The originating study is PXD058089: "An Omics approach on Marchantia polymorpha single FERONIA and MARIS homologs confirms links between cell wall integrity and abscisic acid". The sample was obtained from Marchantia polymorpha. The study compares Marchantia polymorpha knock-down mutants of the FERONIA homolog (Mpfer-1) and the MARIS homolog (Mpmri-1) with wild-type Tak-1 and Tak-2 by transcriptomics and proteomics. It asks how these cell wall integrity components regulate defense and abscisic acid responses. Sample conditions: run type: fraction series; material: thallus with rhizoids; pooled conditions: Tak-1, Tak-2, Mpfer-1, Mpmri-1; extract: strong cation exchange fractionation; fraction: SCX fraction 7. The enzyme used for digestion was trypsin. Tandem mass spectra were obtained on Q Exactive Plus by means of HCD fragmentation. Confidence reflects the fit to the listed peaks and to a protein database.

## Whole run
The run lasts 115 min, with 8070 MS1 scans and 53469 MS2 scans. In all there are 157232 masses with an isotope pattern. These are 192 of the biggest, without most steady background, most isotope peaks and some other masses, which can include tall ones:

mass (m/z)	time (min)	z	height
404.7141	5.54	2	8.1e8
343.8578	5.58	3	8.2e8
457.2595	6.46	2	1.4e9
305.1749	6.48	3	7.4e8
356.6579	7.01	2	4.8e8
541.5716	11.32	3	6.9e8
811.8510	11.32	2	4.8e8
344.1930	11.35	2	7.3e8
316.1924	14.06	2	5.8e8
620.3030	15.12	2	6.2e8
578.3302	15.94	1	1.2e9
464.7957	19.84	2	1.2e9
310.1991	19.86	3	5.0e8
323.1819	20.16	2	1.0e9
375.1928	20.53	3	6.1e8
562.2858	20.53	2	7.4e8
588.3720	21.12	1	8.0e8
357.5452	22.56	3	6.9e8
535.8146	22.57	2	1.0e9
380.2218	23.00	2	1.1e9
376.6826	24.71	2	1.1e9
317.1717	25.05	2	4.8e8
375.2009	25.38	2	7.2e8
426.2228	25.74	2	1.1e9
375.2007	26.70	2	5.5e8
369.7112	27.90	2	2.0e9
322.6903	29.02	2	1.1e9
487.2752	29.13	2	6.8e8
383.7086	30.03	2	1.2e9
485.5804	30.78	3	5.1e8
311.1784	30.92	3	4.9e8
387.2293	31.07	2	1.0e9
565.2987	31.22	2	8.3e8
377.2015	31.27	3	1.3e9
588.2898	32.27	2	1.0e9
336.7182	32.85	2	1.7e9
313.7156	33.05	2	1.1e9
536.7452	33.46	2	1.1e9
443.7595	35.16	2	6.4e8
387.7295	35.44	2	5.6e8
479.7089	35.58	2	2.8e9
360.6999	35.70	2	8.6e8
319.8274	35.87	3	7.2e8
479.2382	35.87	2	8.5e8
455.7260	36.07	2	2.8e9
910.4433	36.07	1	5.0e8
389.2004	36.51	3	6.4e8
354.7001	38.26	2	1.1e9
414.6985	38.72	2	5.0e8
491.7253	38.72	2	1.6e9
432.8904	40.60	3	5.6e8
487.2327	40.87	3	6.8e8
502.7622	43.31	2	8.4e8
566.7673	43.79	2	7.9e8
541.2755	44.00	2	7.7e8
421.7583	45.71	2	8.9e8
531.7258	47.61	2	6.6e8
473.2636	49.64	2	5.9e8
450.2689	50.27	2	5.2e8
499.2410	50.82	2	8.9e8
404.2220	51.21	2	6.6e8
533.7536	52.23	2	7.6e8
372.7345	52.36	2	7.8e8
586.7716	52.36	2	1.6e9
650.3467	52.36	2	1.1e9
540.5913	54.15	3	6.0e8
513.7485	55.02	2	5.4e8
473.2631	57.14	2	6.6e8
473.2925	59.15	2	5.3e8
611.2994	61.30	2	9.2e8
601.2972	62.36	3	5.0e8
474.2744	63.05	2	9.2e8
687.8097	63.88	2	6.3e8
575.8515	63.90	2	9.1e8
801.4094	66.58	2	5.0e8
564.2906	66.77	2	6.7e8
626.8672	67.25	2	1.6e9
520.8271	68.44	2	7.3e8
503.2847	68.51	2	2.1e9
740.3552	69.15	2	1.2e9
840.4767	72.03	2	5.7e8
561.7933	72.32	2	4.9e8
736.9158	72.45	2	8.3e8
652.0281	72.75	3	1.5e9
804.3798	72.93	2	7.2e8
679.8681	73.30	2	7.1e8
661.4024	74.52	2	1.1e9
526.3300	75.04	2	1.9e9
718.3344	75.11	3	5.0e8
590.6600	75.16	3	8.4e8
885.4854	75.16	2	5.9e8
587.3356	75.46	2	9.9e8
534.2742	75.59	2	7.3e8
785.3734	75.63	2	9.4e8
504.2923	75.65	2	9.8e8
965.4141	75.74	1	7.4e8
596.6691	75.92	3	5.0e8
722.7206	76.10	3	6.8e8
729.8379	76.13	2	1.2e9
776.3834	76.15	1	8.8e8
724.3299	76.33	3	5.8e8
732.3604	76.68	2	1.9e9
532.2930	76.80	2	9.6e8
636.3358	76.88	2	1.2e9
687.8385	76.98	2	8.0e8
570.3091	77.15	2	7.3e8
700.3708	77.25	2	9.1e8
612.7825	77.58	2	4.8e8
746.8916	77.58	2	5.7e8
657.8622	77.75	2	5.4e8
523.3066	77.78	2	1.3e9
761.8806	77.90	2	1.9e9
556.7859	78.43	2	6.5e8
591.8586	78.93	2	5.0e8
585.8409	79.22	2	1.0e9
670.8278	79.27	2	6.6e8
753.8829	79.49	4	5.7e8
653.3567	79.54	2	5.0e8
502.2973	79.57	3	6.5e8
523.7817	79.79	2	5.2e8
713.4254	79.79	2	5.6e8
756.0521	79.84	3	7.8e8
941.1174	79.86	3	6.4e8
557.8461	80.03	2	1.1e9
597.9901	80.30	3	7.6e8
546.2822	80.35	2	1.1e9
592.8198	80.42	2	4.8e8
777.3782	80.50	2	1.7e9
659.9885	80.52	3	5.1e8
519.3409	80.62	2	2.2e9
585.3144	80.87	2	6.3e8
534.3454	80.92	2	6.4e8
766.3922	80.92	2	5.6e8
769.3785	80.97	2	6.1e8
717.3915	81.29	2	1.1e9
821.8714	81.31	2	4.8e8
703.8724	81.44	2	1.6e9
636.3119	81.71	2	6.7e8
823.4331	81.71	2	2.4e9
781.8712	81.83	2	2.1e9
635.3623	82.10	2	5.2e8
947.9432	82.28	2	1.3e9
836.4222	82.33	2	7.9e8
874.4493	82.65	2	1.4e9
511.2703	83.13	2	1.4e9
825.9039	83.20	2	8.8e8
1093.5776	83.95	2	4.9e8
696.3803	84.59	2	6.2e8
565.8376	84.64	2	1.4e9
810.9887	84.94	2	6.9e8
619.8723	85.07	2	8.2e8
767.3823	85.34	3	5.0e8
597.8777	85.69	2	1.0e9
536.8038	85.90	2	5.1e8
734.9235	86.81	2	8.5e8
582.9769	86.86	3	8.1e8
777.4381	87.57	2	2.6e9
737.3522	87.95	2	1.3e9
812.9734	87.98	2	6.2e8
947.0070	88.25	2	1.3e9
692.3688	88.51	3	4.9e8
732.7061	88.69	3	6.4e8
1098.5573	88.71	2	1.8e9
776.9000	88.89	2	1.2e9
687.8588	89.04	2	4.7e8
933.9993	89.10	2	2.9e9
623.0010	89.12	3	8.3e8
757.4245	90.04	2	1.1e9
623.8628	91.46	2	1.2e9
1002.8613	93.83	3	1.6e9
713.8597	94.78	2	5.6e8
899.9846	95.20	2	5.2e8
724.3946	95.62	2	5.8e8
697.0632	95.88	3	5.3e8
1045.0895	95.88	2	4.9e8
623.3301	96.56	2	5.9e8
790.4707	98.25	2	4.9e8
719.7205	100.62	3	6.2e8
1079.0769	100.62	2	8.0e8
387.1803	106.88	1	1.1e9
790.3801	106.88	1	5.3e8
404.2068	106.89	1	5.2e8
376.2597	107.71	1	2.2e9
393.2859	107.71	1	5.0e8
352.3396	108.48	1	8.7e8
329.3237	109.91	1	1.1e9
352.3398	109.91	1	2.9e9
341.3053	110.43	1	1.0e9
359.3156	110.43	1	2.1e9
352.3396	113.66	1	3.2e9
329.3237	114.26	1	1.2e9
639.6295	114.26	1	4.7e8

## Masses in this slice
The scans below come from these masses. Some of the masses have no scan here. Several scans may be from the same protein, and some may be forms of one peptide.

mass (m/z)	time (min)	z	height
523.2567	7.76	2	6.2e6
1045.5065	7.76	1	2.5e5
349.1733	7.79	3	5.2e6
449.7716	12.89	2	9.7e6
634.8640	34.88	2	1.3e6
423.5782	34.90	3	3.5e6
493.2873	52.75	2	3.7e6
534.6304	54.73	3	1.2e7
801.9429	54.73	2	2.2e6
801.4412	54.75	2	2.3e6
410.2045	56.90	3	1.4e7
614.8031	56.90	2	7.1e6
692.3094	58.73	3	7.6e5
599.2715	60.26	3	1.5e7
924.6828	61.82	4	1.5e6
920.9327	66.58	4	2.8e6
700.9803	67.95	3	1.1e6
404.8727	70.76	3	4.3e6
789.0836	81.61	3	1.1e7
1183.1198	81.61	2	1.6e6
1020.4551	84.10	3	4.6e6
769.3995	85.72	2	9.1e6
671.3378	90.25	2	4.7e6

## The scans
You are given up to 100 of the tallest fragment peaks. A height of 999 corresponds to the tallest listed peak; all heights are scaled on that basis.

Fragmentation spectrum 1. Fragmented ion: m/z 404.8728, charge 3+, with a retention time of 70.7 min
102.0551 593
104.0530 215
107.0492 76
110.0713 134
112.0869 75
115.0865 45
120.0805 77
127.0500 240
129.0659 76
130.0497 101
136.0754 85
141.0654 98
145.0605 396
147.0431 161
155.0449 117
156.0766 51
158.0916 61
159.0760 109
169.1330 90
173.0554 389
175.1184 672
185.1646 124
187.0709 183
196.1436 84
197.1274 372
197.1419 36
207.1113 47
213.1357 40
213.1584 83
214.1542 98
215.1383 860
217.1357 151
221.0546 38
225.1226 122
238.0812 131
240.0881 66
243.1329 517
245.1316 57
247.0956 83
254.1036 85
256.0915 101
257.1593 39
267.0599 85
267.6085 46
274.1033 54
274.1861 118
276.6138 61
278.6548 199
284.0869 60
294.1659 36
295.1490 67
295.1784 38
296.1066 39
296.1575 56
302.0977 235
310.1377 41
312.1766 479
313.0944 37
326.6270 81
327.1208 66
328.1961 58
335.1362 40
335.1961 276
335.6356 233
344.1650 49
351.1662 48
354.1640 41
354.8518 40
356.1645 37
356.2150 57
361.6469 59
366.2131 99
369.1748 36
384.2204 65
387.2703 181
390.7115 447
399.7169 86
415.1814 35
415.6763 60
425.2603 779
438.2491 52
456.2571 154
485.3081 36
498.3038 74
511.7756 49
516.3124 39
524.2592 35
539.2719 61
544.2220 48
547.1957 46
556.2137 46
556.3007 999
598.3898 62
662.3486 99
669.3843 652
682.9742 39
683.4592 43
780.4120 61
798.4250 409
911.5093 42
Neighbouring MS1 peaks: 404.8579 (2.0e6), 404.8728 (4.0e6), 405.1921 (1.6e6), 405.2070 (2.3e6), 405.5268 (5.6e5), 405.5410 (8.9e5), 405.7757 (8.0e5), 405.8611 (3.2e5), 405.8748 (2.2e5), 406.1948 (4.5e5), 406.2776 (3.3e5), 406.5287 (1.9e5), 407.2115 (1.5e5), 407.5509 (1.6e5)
Explained peaks:
175.1184 → y1
312.1766 → y2
425.2603 → y3
213.1357 → y3^2+
556.3007 → y4
278.6548 → y4^2+
669.3843 → y5
335.1961 → y5^2+
798.4250 → y6
399.7169 → y6^2+
911.5093 → y7
456.2571 → y7^2+
173.0554 → b2
302.0977 → b3
415.1814 → b4
544.2220 → b5
158.0916 → y1-17
294.1659 → y2-18
295.1490 → y2-17
539.2719 → y4-17
780.4120 → y6-18
390.7115 → y6-18^2+
511.7756 → y8-18^2+
155.0449 → b2-18
284.0869 → b3-18
145.0605 → a2
274.1033 → a3
159.0760 → internal-GE-28
187.0709 → internal-GE
215.1383 → internal-EL-28
217.1357 → internal-IM-28
225.1226 → internal-EL-18
243.1329 → internal-EL
245.1316 → internal-IM
356.2150 → internal-LEI
102.0551 → imm. E
104.0530 → imm. M
110.0713 → imm. H
112.0869 → imm. R-17
Leading candidate: DGELEIMLHR 0.99

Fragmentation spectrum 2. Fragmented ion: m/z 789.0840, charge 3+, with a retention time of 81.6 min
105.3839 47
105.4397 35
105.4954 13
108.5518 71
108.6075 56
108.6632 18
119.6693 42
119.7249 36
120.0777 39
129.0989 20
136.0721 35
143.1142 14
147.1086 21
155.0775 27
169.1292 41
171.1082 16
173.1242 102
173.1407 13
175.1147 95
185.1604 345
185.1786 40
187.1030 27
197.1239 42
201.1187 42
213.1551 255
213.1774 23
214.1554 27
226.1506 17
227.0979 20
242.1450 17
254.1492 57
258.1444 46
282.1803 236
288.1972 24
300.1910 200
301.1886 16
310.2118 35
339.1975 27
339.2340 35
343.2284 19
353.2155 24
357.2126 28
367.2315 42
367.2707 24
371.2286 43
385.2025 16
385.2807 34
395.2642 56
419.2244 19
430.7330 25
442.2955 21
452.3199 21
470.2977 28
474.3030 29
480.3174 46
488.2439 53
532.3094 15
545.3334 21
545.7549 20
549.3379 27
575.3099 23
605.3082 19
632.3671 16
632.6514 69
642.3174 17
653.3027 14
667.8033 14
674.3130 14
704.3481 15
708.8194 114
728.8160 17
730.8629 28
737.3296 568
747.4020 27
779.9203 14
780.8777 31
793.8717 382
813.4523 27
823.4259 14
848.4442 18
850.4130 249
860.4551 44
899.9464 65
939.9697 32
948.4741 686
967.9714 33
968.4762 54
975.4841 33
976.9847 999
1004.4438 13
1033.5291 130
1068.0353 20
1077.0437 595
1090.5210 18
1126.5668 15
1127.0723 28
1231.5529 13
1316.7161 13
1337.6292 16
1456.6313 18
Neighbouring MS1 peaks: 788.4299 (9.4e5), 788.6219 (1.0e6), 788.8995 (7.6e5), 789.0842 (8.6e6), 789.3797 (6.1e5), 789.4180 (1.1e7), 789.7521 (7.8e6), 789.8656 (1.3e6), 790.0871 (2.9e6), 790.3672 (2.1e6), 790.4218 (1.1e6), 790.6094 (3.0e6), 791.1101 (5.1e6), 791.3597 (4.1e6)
Explained peaks:
575.3099 → y5
704.3481 → y6
860.4551 → y7
430.7330 → y7^2+
975.4841 → y8
488.2439 → y8^2+
545.7549 → y9^2+
708.8194 → y12^2+
737.3296 → y13^2+
793.8717 → y14^2+
850.4130 → y15^2+
899.9464 → y16^2+
948.4741 → y17^2+
976.9847 → y18^2+
1033.5291 → y19^2+
1077.0437 → y20^2+
1126.5668 → y21^2+
300.1910 → b3
470.2977 → b5
1456.6313 → y13-17
728.8160 → y13-17^2+
939.9697 → y17-17^2+
967.9714 → y18-18^2+
968.4762 → y18-17^2+
1068.0353 → y20-18^2+
282.1803 → b3-18
395.2642 → b4-18
549.3379 → b6-18
254.1492 → internal-GPV
258.1444 → internal-SIG
310.2118 → internal-PVL
357.2126 → internal-VSIG
367.2315 → internal-IGPV
480.3174 → internal-PVLLG
1127.0723 → y21^2+ iso1
Leading candidate: LVSIGPVLLGPNDDDREAVTER 0.99

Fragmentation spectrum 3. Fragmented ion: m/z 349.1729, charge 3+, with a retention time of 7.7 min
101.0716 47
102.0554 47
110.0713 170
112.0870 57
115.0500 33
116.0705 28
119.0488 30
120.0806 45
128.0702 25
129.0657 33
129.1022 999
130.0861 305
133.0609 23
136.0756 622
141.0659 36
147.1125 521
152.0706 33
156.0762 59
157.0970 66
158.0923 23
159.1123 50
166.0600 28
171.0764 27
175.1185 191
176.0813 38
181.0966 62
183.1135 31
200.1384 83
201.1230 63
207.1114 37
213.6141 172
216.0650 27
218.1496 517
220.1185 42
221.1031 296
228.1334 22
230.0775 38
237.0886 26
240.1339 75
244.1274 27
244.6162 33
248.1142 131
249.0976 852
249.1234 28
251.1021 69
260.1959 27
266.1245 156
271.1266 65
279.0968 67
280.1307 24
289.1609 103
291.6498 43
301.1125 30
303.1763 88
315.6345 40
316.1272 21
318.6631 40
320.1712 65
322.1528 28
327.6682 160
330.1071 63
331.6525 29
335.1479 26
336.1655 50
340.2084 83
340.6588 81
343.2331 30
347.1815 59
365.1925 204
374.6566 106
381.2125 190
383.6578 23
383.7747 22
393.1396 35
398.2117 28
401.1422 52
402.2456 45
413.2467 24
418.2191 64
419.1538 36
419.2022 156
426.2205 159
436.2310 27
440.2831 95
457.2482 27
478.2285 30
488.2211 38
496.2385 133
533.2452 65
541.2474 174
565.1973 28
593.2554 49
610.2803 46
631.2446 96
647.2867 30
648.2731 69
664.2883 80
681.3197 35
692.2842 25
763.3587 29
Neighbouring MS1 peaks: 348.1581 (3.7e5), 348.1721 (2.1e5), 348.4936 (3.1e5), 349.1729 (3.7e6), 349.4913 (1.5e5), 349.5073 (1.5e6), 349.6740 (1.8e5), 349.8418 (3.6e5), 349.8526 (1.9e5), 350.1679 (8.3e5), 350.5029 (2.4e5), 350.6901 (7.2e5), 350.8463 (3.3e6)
Explained peaks:
147.1125 → y1
218.1496 → y2
381.2125 → y3
496.2385 → y4
610.2803 → y5
681.3197 → y6
266.1245 → b2
365.1925 → b3
436.2310 → b4
129.1022 → y1-18
130.0861 → y1-17
200.1384 → y2-18
201.1230 → y2-17
478.2285 → y4-18
593.2554 → y5-17
664.2883 → y6-17
763.3587 → y7-17
248.1142 → b2-18
249.0976 → b2-17
347.1815 → b3-18
418.2191 → b4-18
419.2022 → b4-17
533.2452 → b5-17
647.2867 → b6-18
648.2731 → b6-17
101.0716 → a1
230.0775 → internal-ND
251.1021 → internal-DY-28
279.0968 → internal-DY
301.1125 → internal-AND
393.1396 → internal-NDY
110.0713 → imm. H
136.0756 → imm. Y
Leading candidate: QHVANDYAK 0.99

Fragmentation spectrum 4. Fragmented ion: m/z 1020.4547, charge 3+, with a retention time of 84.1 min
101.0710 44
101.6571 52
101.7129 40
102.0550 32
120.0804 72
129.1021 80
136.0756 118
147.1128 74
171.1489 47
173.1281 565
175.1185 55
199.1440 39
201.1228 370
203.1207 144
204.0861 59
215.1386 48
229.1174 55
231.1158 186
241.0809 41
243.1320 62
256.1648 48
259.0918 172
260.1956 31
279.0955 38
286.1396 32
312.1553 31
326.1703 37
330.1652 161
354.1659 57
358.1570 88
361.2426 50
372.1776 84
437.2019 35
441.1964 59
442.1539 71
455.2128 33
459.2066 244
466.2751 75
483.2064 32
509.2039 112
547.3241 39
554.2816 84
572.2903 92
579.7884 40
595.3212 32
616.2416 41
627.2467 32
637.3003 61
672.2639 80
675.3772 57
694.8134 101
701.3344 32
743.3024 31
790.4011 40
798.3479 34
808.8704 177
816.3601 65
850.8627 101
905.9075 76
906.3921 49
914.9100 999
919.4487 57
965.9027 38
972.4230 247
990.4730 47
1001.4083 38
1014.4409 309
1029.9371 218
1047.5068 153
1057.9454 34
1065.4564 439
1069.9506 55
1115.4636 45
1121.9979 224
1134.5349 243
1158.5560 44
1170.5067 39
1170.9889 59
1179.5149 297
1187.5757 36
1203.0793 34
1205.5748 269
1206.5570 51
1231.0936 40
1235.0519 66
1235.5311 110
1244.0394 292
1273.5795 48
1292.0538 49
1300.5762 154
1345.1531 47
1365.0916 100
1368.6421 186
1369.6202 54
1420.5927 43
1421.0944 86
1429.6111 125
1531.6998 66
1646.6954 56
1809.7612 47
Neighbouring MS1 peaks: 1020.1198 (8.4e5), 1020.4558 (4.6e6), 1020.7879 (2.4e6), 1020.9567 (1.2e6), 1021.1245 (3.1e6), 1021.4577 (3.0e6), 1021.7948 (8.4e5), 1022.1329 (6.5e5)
Explained peaks:
147.1128 → y1
466.2751 → y3
595.3212 → y4
1158.5560 → y8
579.7884 → y8^2+
637.3003 → y9^2+
694.8134 → y10^2+
808.8704 → y12^2+
914.9100 → y14^2+
972.4230 → y15^2+
1029.9371 → y16^2+
1065.4564 → y17^2+
1121.9979 → y18^2+
1179.5149 → y19^2+
1244.0394 → y20^2+
1300.5762 → y21^2+
1365.0916 → y22^2+
1429.6111 → y23^2+
201.1228 → b2
330.1652 → b3
459.2066 → b4
572.2903 → b5
701.3344 → b6
816.3601 → b7
129.1021 → y1-18
354.1659 → y5-17^2+
905.9075 → y14-18^2+
906.3921 → y14-17^2+
1170.5067 → y19-18^2+
1170.9889 → y19-17^2+
1235.5311 → y20-17^2+
1292.0538 → y21-17^2+
1421.0944 → y23-17^2+
312.1553 → b3-18
441.1964 → b4-18
554.2816 → b5-18
798.3479 → b7-18
173.1281 → a2
1014.4409 → parent-17^3+
215.1386 → internal-EL-28
229.1174 → internal-VE
241.0809 → internal-EE-18
243.1320 → internal-EL
259.0918 → internal-EE
326.1703 → internal-PDL
358.1570 → internal-VEE
372.1776 → internal-EEL
102.0550 → imm. E
120.0804 → imm. F
136.0756 → imm. Y
Leading candidate: TVEELEDLADDPDLDDDRFMEEYRK selected as M+1 0.99

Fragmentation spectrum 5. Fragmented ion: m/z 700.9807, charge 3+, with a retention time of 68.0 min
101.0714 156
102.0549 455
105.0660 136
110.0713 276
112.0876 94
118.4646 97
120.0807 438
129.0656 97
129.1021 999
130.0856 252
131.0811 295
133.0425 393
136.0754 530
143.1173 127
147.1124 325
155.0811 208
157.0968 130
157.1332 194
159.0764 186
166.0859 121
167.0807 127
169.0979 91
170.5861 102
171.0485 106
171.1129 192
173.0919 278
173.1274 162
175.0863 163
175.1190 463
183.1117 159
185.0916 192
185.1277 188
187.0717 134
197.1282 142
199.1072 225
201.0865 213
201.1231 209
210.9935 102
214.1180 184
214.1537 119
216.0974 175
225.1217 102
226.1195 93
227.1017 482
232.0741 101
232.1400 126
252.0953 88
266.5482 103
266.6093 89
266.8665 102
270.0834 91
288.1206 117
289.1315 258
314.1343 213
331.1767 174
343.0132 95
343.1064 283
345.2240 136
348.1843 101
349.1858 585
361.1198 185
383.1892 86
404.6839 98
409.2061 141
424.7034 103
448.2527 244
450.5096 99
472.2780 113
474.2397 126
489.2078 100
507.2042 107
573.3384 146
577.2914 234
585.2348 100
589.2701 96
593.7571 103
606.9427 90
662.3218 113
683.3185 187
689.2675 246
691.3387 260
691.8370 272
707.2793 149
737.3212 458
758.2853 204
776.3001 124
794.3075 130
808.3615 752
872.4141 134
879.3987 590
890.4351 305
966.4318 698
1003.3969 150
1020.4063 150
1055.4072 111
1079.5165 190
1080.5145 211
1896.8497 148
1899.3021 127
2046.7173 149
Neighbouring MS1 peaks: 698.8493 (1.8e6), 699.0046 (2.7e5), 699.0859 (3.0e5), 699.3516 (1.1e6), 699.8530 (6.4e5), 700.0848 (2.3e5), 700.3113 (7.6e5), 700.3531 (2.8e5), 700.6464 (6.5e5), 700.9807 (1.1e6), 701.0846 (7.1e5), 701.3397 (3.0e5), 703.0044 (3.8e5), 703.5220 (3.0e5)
Explained peaks: -
Leading candidate: unassigned

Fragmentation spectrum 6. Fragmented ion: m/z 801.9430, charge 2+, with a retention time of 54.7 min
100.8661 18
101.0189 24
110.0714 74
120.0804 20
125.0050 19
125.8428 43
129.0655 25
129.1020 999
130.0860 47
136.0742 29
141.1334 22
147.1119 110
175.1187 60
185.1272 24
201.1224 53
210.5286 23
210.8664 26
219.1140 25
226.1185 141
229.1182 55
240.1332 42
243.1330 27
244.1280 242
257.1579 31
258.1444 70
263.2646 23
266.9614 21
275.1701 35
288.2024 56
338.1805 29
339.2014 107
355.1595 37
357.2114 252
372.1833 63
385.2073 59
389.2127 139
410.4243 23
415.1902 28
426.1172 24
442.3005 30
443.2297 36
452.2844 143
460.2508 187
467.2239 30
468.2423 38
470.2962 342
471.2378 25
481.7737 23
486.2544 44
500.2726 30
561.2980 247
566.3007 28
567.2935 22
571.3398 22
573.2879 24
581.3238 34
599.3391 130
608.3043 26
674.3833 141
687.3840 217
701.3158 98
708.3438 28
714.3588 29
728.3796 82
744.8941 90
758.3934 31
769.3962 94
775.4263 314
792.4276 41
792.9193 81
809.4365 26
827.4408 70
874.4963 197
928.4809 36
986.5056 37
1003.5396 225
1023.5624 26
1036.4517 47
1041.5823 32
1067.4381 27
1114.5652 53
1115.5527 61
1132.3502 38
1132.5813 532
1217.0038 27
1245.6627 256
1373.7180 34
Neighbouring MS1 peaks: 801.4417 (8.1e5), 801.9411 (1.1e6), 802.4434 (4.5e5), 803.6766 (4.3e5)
Explained peaks:
147.1119 → y1
275.1701 → y2
389.2127 → y3
460.2508 → y4
561.2980 → y5
674.3833 → y6
775.4263 → y7
874.4963 → y8
1003.5396 → y9
1132.5813 → y10
1245.6627 → y11
687.3840 → y12^2+
744.8941 → y13^2+
229.1182 → b2
357.2114 → b3
470.2962 → b4
599.3391 → b5
728.3796 → b6
827.4408 → b7
1041.5823 → b9
129.1020 → y1-18
130.0860 → y1-17
257.1579 → y2-18
258.1444 → y2-17
372.1833 → y3-17
758.3934 → y7-17
986.5056 → y9-17
1114.5652 → y10-18
1115.5527 → y10-17
339.2014 → b3-18
452.2844 → b4-18
581.3238 → b5-18
809.4365 → b7-18
1023.5624 → b9-18
201.1224 → a2
442.3005 → a4
571.3398 → a5
792.4276 → parent-18^2+
792.9193 → parent-17^2+
243.1330 → internal-IE
244.1280 → internal-DK
415.1902 → internal-TANQ
486.2544 → internal-DKIE
500.2726 → internal-KIEE
Leading candidate: IDKIEEVTLTANQK selected as M+1 0.99

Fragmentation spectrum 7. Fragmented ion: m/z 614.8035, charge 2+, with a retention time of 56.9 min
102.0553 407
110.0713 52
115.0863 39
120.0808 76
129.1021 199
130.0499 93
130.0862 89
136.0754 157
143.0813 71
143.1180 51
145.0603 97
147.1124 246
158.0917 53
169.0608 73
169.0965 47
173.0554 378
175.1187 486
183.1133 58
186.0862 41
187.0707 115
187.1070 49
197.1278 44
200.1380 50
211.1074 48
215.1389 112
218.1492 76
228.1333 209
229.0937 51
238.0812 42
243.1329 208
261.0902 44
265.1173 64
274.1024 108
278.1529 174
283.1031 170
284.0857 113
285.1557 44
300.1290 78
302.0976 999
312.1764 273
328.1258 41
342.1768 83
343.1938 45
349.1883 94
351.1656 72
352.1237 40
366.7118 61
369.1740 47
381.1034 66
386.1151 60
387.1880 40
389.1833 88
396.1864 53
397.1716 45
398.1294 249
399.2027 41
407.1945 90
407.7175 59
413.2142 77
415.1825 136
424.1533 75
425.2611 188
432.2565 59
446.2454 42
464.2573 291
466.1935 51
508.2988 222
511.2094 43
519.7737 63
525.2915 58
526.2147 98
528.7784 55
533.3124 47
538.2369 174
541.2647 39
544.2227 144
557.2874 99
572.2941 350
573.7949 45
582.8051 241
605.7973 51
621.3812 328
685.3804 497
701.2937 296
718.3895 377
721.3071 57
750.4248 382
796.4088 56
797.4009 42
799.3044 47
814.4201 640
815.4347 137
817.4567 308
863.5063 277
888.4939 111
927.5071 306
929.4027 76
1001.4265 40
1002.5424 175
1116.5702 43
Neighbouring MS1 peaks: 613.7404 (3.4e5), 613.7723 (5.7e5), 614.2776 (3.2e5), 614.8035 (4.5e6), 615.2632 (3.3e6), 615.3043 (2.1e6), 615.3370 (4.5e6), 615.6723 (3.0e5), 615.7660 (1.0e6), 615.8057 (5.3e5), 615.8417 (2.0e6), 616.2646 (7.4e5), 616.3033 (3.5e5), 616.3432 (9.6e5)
Against scan 1, this peptide measures about 16.00 Da heavier. Recurring here: scan 1's b2, b3, b4, b5, y1, y2 and y3. Moved by the same mass, divided by the ion's charge: scan 1's y4 to 572.2941, y5 to 685.3804, y5^2+ to 343.1938, y6 to 814.4201, y6^2+ to 407.7175.
Explained peaks:
175.1187 → y1
312.1764 → y2
425.2611 → y3
572.2941 → y4
685.3804 → y5
343.1938 → y5^2+
814.4201 → y6
407.7175 → y6^2+
927.5071 → y7
464.2573 → y7^2+
528.7784 → y8^2+
557.2874 → y9^2+
173.0554 → b2
302.0976 → b3
415.1825 → b4
544.2227 → b5
158.0917 → y1-17
508.2988 → y4-64
621.3812 → y5-64
750.4248 → y6-64
796.4088 → y6-18
797.4009 → y6-17
399.2027 → y6-17^2+
863.5063 → y7-64
432.2565 → y7-64^2+
519.7737 → y8-18^2+
525.2915 → y9-64^2+
284.0857 → b3-18
397.1716 → b4-18
526.2147 → b5-18
145.0603 → a2
274.1024 → a3
387.1880 → a4
582.8051 → parent-64^2+
605.7973 → parent-18^2+
169.0608 → internal-GE-18
187.0707 → internal-GE
215.1389 → internal-EL-28
243.1329 → internal-EL
102.0553 → imm. E
110.0713 → imm. H
Leading candidate: DGELEIM[+15.9949]LHR 0.99

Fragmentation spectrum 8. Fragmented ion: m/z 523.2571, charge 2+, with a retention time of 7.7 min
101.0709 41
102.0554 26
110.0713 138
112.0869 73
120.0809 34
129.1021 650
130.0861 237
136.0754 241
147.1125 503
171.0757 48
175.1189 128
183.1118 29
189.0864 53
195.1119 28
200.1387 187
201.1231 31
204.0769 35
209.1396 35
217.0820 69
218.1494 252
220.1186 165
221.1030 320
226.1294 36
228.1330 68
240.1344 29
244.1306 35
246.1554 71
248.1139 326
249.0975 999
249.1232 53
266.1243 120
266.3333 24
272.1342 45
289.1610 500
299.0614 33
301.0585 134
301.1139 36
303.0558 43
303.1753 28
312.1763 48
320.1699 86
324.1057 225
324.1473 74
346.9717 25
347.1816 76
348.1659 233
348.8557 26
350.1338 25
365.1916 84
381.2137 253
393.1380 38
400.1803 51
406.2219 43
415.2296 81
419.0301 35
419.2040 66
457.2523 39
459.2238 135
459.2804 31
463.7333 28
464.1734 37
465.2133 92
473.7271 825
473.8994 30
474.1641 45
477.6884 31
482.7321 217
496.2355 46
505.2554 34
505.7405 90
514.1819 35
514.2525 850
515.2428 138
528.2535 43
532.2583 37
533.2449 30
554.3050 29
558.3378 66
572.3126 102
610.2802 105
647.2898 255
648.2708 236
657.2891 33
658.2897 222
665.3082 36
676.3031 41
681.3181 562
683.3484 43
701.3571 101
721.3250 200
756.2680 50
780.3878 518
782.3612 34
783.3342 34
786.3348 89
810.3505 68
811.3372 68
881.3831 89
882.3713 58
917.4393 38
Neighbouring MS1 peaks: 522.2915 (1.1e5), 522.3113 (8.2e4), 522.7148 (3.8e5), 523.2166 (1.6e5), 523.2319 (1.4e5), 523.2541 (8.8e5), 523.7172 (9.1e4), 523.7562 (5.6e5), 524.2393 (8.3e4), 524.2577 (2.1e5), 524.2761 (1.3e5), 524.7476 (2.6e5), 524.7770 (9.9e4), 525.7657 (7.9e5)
Same neutral mass as scan 3, in a different charge state and at about the same time. Recurring here: that scan's b2, b3, y1, y2, y3, y4, y5 and y6.
Explained peaks:
147.1125 → y1
218.1494 → y2
381.2137 → y3
496.2355 → y4
610.2802 → y5
681.3181 → y6
780.3878 → y7
917.4393 → y8
459.2238 → y8^2+
266.1243 → b2
365.1916 → b3
129.1021 → y1-18
130.0861 → y1-17
200.1387 → y2-18
201.1231 → y2-17
248.1139 → b2-18
249.0975 → b2-17
347.1816 → b3-18
348.1659 → b3-17
419.2040 → b4-17
532.2583 → b5-18
533.2449 → b5-17
647.2898 → b6-18
648.2708 → b6-17
324.1473 → b6-18^2+
810.3505 → b7-18
811.3372 → b7-17
881.3831 → b8-18
882.3713 → b8-17
101.0709 → a1
514.2525 → parent-18^2+
301.1139 → internal-AND
350.1338 → internal-DYA
393.1380 → internal-NDY
400.1803 → internal-VAND
464.1734 → internal-ANDY
110.0713 → imm. H
136.0754 → imm. Y
Leading candidate: QHVANDYAK 0.99

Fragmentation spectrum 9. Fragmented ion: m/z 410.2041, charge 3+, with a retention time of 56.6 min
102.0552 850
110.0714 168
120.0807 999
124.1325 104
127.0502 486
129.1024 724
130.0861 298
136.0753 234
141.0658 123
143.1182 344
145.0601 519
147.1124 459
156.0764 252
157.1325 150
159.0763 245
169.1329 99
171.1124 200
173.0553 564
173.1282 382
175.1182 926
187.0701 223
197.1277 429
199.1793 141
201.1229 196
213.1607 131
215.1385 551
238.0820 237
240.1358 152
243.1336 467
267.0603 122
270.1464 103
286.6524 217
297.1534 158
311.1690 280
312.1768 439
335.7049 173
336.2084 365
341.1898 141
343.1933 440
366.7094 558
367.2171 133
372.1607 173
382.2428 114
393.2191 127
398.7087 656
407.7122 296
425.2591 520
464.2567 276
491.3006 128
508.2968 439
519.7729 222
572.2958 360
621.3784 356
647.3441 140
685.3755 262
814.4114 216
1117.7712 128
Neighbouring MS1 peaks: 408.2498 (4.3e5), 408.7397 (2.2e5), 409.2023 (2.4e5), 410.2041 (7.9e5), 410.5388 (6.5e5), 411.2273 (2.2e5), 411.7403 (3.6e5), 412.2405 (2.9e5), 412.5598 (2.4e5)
Same neutral mass as scan 7, in a different charge state and at about the same time. The peaks in common include scan 7's y1, y2, y3, y4, y5, y5^2+, y6^2+ and y7^2+.
Explained peaks:
175.1182 → y1
312.1768 → y2
425.2591 → y3
572.2958 → y4
286.6524 → y4^2+
685.3755 → y5
343.1933 → y5^2+
407.7122 → y6^2+
464.2567 → y7^2+
173.0553 → b2
508.2968 → y4-64
621.3784 → y5-64
398.7087 → y6-18^2+
519.7729 → y8-18^2+
145.0601 → a2
102.0552 → imm. E
110.0714 → imm. H
Leading candidate: DGELEIM[+15.9949]LHR 0.99

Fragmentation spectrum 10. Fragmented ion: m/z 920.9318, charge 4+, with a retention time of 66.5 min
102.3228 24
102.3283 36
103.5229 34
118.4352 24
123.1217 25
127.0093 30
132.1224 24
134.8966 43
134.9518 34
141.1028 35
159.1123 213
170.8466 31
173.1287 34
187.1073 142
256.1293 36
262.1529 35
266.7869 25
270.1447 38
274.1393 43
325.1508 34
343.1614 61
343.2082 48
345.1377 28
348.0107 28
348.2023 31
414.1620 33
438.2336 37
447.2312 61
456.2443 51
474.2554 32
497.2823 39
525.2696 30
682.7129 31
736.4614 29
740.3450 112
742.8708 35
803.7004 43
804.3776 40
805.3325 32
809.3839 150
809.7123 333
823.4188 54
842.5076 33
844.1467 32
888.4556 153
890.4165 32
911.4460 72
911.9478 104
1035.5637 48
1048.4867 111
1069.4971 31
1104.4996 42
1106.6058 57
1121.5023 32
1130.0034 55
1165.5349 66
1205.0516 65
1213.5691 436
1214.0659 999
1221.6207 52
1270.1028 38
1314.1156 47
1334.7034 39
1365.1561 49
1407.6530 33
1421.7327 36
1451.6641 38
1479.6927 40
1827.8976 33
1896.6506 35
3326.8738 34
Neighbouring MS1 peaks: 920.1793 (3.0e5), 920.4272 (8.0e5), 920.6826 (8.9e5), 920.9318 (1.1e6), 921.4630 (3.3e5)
Explained peaks:
262.1529 → y2
447.2312 → y4
890.4165 → y15^2+
1048.4867 → y18^2+
1130.0034 → y19^2+
1165.5349 → y20^2+
1214.0659 → y21^2+
809.7123 → y21^3+
1314.1156 → y23^2+
1451.6641 → y26^2+
187.1073 → b2
274.1393 → b3
474.2554 → b5
1365.1561 → b26^2+
1205.0516 → y21-18^2+
256.1293 → b3-18
343.1614 → b4-18
456.2443 → b5-18
1121.5023 → b12-18
159.1123 → a2
Leading candidate: SVSSLSESSSTSIPAYSQTTQN[+0.9840]IKEDKEMDQGSR selected as M+2 0.70 or SVSSLSESSSTSIPAYSQTTQ[+0.9840]NIKEDKEMDQGSR selected as M+2 0.20 or something else 0.10

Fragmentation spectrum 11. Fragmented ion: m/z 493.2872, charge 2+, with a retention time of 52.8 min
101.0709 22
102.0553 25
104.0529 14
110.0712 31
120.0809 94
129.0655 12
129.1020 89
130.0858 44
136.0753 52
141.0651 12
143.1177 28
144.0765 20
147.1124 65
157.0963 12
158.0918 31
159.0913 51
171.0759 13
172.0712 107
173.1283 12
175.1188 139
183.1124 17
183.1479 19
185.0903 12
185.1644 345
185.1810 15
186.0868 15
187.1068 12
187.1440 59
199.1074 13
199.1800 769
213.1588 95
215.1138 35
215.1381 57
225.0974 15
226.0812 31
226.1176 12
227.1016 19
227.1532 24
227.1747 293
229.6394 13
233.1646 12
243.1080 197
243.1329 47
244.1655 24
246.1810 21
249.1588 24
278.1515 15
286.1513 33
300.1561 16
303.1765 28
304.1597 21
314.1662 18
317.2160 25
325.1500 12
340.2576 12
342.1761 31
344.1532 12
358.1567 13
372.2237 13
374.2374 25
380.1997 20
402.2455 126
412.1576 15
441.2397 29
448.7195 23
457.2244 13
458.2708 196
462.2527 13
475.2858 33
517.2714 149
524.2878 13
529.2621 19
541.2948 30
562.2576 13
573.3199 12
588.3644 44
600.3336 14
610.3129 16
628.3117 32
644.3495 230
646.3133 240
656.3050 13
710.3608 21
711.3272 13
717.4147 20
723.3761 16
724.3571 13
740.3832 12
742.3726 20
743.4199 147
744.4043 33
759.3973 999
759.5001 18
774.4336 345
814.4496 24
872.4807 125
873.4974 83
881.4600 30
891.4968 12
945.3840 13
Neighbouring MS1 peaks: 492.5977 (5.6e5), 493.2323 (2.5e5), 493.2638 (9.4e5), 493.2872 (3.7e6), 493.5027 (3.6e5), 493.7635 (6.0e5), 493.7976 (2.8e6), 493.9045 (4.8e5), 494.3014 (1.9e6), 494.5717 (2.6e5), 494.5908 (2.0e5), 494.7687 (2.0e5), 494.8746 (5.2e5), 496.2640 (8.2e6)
Explained peaks:
175.1188 → y1
303.1765 → y2
402.2455 → y3
517.2714 → y4
646.3133 → y5
759.3973 → y6
380.1997 → y6^2+
872.4807 → y7
227.1747 → b2
340.2576 → b3
158.0918 → y1-17
286.1513 → y2-17
742.3726 → y6-17
199.1800 → a2
215.1381 → internal-LE-28
243.1329 → internal-LE
358.1567 → internal-LED
457.2244 → internal-LEDV
101.0709 → imm. Q
102.0553 → imm. E
Leading candidate: IILEDVQR 0.99
Looks chimeric with: LVGELTGAVK, charge 2, m/z 493.80; its peaks: y1 147.1124, b2 213.1588, y2 246.1810, y3 317.2160, y4 374.2374, y5 475.2858, y7 717.4147, y8 774.4336, y9 873.4974

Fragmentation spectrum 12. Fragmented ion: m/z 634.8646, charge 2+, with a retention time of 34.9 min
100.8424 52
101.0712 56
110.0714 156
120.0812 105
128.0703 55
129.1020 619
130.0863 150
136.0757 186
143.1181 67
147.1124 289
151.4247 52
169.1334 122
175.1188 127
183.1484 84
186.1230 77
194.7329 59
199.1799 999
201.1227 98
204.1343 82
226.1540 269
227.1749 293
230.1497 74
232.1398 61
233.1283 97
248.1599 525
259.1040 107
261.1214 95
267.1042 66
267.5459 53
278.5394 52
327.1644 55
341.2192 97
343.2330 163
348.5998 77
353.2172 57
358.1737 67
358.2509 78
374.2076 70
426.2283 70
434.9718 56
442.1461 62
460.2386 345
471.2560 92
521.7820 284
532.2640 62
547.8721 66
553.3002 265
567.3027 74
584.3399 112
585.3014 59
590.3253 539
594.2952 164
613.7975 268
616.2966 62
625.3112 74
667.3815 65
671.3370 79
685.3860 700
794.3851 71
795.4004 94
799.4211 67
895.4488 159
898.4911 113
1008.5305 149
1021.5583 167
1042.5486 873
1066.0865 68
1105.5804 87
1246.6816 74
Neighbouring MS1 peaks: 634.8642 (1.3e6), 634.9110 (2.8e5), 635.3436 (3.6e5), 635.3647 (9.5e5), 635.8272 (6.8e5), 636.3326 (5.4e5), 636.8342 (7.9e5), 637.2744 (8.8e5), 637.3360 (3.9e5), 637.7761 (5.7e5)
Explained peaks:
147.1124 → y1
248.1599 → y2
460.2386 → y4
685.3860 → y6
898.4911 → y8
1042.5486 → y10
521.7820 → y10^2+
227.1749 → b2
584.3399 → b6
1021.5583 → b10
129.1020 → y1-18
130.0863 → y1-17
230.1497 → y2-18
667.3815 → y6-18
353.2172 → b4-18
1105.5804 → b11-17
553.3002 → b11-17^2+
199.1799 → a2
201.1227 → internal-IS
226.1540 → internal-PK
259.1040 → internal-SGN
358.1737 → internal-SGNV
Leading candidate: LISGNVPKPDTK 0.99

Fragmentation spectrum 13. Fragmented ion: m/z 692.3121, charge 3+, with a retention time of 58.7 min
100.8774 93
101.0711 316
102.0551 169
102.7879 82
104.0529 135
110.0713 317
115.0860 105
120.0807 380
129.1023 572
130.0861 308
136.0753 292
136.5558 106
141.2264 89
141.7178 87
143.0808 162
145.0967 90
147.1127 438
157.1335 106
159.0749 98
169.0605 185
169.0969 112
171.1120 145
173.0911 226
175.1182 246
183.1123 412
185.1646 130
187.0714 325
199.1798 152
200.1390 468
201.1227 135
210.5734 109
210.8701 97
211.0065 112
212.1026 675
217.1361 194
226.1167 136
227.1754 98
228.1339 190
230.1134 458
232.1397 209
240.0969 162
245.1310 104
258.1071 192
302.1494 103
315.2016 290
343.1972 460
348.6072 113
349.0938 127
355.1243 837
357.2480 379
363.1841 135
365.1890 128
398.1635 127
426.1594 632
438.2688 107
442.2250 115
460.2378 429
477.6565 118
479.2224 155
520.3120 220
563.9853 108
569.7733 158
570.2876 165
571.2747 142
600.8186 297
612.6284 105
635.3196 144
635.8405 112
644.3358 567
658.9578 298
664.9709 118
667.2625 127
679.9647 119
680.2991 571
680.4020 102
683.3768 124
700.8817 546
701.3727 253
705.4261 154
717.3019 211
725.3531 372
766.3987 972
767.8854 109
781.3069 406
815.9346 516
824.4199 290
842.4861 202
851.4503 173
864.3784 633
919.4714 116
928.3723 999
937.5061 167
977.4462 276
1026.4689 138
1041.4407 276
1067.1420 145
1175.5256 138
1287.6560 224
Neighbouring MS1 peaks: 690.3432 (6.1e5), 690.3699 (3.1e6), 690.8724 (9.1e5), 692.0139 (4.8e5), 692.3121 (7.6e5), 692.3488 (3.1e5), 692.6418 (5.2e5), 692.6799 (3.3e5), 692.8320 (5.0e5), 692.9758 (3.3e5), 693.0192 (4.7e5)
Explained peaks: -
Leading candidate: no confident match

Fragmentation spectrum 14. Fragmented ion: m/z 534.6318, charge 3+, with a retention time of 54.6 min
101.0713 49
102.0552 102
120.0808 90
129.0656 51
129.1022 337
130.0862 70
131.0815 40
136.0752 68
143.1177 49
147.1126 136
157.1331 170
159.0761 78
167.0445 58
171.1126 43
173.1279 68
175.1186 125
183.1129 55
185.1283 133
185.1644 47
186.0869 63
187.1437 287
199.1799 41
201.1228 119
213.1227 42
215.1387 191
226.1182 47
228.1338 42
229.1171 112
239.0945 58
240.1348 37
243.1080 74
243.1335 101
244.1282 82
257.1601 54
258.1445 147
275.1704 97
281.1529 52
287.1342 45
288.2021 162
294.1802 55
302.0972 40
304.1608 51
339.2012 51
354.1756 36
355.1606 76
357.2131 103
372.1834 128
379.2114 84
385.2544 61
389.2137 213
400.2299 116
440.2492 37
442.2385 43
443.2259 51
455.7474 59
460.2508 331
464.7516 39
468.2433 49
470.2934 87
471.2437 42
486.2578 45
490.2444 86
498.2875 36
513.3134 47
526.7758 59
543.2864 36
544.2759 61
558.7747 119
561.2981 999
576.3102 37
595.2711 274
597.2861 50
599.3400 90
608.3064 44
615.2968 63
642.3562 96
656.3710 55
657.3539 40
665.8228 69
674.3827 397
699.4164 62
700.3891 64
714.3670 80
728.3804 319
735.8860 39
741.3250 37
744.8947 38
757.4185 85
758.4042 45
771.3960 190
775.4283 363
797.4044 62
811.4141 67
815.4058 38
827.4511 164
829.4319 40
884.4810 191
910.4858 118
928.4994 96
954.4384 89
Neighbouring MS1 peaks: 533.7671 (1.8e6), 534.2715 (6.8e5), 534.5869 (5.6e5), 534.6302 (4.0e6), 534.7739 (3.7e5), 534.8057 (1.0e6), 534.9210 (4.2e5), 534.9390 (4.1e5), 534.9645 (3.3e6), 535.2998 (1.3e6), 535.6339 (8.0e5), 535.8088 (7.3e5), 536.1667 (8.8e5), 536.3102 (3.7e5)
Explained peaks:
147.1126 → y1
275.1704 → y2
389.2137 → y3
460.2508 → y4
561.2981 → y5
281.1529 → y5^2+
674.3827 → y6
775.4283 → y7
744.8947 → y13^2+
229.1171 → b2
357.2131 → b3
470.2934 → b4
599.3400 → b5
728.3804 → b6
827.4511 → b7
928.4994 → b8
464.7516 → b8^2+
129.1022 → y1-18
130.0862 → y1-17
257.1601 → y2-18
258.1445 → y2-17
372.1834 → y3-17
442.2385 → y4-18
443.2259 → y4-17
543.2864 → y5-18
544.2759 → y5-17
656.3710 → y6-18
657.3539 → y6-17
757.4185 → y7-18
758.4042 → y7-17
379.2114 → y7-18^2+
735.8860 → y13-18^2+
339.2012 → b3-18
910.4858 → b8-18
455.7474 → b8-18^2+
201.1228 → a2
700.3891 → a6
186.0869 → internal-AN
187.1437 → internal-TL-28
215.1387 → internal-TL
243.1080 → internal-NQ
243.1335 → internal-IE
244.1282 → internal-DK
287.1342 → internal-TAN
471.2437 → internal-IEEV
486.2578 → internal-DKIE
101.0713 → imm. Q
102.0552 → imm. E
Leading candidate: IDKIEEVTLTANQK 0.99

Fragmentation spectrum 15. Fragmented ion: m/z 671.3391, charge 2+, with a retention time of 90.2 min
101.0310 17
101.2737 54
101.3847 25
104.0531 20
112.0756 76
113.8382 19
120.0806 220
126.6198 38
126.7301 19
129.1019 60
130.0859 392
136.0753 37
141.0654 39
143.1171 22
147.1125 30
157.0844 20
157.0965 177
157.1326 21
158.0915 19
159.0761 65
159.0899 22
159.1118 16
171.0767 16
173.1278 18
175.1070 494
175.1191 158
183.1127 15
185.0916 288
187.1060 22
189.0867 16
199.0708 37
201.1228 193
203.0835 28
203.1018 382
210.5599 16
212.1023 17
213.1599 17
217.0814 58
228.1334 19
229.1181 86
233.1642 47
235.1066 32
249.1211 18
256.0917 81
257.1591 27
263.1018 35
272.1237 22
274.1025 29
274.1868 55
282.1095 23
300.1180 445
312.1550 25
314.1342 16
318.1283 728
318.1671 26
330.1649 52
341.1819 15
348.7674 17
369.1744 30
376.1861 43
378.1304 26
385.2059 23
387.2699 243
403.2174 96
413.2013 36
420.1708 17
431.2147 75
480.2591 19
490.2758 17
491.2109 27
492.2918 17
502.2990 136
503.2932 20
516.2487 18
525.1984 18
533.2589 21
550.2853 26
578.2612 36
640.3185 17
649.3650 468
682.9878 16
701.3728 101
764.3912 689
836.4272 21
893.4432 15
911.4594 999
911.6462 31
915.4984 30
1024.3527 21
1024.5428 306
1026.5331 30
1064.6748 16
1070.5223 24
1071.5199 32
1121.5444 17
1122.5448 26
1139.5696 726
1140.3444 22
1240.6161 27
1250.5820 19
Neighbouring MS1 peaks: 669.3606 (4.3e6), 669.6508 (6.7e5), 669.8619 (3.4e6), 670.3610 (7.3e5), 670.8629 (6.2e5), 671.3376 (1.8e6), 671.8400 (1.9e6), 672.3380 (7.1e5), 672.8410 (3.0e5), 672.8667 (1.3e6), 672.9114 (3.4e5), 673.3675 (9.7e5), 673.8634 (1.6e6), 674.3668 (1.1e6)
Explained peaks:
175.1191 → y1
274.1868 → y2
387.2699 → y3
502.2990 → y4
649.3650 → y5
764.3912 → y6
911.4594 → y7
1024.5428 → y8
1139.5696 → y9
1240.6161 → y10
203.1018 → b2
318.1283 → b3
431.2147 → b4
158.0915 → y1-17
257.1591 → y2-17
893.4432 → y7-18
1122.5448 → y9-17
185.0916 → b2-18
300.1180 → b3-18
413.2013 → b4-18
175.1070 → a2
403.2174 → a4
189.0867 → internal-TD-28
199.0708 → internal-TD-18
201.1228 → internal-DL-28
213.1599 → internal-LV
217.0814 → internal-TD
229.1181 → internal-DL
235.1066 → internal-FD-28
263.1018 → internal-FD
312.1550 → internal-TDL-18
330.1649 → internal-TDL
376.1861 → internal-DLF
378.1304 → internal-DFD
491.2109 → internal-DLFD
525.1984 → internal-FDFD
120.0806 → imm. F
Leading candidate: TTDLFDFDLVR 0.99

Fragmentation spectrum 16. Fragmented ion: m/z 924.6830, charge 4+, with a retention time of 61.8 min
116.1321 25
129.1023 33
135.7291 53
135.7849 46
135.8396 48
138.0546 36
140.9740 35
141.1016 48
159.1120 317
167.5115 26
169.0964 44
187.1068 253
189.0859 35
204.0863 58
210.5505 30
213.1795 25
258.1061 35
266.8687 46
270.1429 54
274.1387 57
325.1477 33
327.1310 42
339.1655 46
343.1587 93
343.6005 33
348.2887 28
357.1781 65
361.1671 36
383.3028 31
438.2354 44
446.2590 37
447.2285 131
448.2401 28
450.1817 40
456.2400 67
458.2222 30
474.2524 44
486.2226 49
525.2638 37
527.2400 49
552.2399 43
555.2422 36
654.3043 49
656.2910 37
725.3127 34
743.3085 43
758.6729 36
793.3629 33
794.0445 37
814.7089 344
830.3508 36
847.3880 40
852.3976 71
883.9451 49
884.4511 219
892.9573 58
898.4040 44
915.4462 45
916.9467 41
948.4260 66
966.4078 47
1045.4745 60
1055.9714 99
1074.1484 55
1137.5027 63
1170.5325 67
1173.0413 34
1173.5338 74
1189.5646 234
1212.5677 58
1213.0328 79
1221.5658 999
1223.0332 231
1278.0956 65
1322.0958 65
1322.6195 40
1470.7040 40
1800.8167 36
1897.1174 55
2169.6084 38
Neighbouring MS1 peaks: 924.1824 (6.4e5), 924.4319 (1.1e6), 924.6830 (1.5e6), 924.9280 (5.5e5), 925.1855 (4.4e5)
Explained peaks:
447.2285 → y4
966.4078 → y8
847.3880 → y14^2+
948.4260 → y16^2+
1055.9714 → y18^2+
1137.5027 → y19^2+
758.6729 → y19^3+
1173.0413 → y20^2+
1221.5658 → y21^2+
814.7089 → y21^3+
1278.0956 → y22^2+
852.3976 → y22^3+
1074.1484 → y29^3+
187.1068 → b2
274.1387 → b3
361.1671 → b4
474.2524 → b5
1212.5677 → y21-18^2+
1213.0328 → y21-17^2+
169.0964 → b2-18
343.1587 → b4-18
456.2400 → b5-18
159.1120 → a2
446.2590 → a5
189.0859 → internal-ST
1173.5338 → y20^2+ iso1
Leading candidate: SVSSLSESSSTSIPAYSQTTQNIKEDKEM[+15.9949]DQGSR selected as M+2 0.90

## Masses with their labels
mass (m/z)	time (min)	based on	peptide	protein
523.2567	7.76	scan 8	QHVANDYAK	Alpha-mannosidase (A0AAF6B9P5)
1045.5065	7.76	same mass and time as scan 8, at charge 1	QHVANDYAK	Alpha-mannosidase (A0AAF6B9P5)
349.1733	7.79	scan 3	QHVANDYAK	Alpha-mannosidase (A0AAF6B9P5)
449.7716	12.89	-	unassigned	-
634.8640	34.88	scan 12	LISGNVPKPDTK	Alpha-mannosidase (A0AAF6B9P5)
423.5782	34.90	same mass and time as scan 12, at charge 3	LISGNVPKPDTK	Alpha-mannosidase (A0AAF6B9P5)
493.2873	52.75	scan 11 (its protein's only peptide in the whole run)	IILEDVQR	DNA-directed RNA polymerase subunit beta (A0A176W9L9) (rests on one peptide)
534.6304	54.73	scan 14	IDKIEEVTLTANQK	Alpha-mannosidase (A0AAF6B9P5)
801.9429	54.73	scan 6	IDKIEEVTLTANQK selected as M+1	Alpha-mannosidase (A0AAF6B9P5)
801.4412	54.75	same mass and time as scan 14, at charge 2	IDKIEEVTLTANQK	Alpha-mannosidase (A0AAF6B9P5)
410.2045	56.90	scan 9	DGELEIM[+15.9949]LHR	Alpha-mannosidase (A0AAF6B9P5)
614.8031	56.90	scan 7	DGELEIM[+15.9949]LHR	Alpha-mannosidase (A0AAF6B9P5)
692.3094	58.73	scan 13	unassigned	-
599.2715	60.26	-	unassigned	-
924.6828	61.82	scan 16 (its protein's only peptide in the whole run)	SVSSLSESSSTSIPAYSQTTQNIKEDKEM[+15.9949]DQGSR selected as M+2	Fe2OG dioxygenase domain-containing protein (A0AAF6AQW4) (rests on one peptide)
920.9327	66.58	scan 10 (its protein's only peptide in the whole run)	SVSSLSESSSTSIPAYSQTTQN[+0.9840]IKEDKEMDQGSR selected as M+2 (uncertain)	Fe2OG dioxygenase domain-containing protein (A0AAF6AQW4) (rests on one peptide)
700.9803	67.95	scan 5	unassigned	-
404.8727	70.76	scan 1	DGELEIMLHR	Alpha-mannosidase (A0AAF6B9P5)
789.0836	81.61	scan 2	LVSIGPVLLGPNDDDREAVTER	Phosducin domain-containing protein (A0A176W9W9)
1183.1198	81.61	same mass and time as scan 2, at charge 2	LVSIGPVLLGPNDDDREAVTER	Phosducin domain-containing protein (A0A176W9W9)
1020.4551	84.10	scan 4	TVEELEDLADDPDLDDDRFMEEYRK selected as M+1	Phosducin domain-containing protein (A0A176W9W9)
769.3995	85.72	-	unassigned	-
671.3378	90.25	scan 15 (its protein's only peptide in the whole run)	TTDLFDFDLVR	Protein kinase domain-containing protein (A0AAF6BWP8) (rests on one peptide)

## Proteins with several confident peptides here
- Scans 1, 3, 6, 7, 8, 9, 12 and 14: 4 peptides of Alpha-mannosidase (Mp_4g13950, A0AAF6B9P5). These scans cover residues 440-448, 468-479, 854-863 and 1002-1015 of its 1063 residues.
- Scans 2 and 4: 2 peptides of Phosducin domain-containing protein (AXG93_2789s1220, A0A176W9W9). These scans cover residues 60-84 and 206-227 of its 250 residues.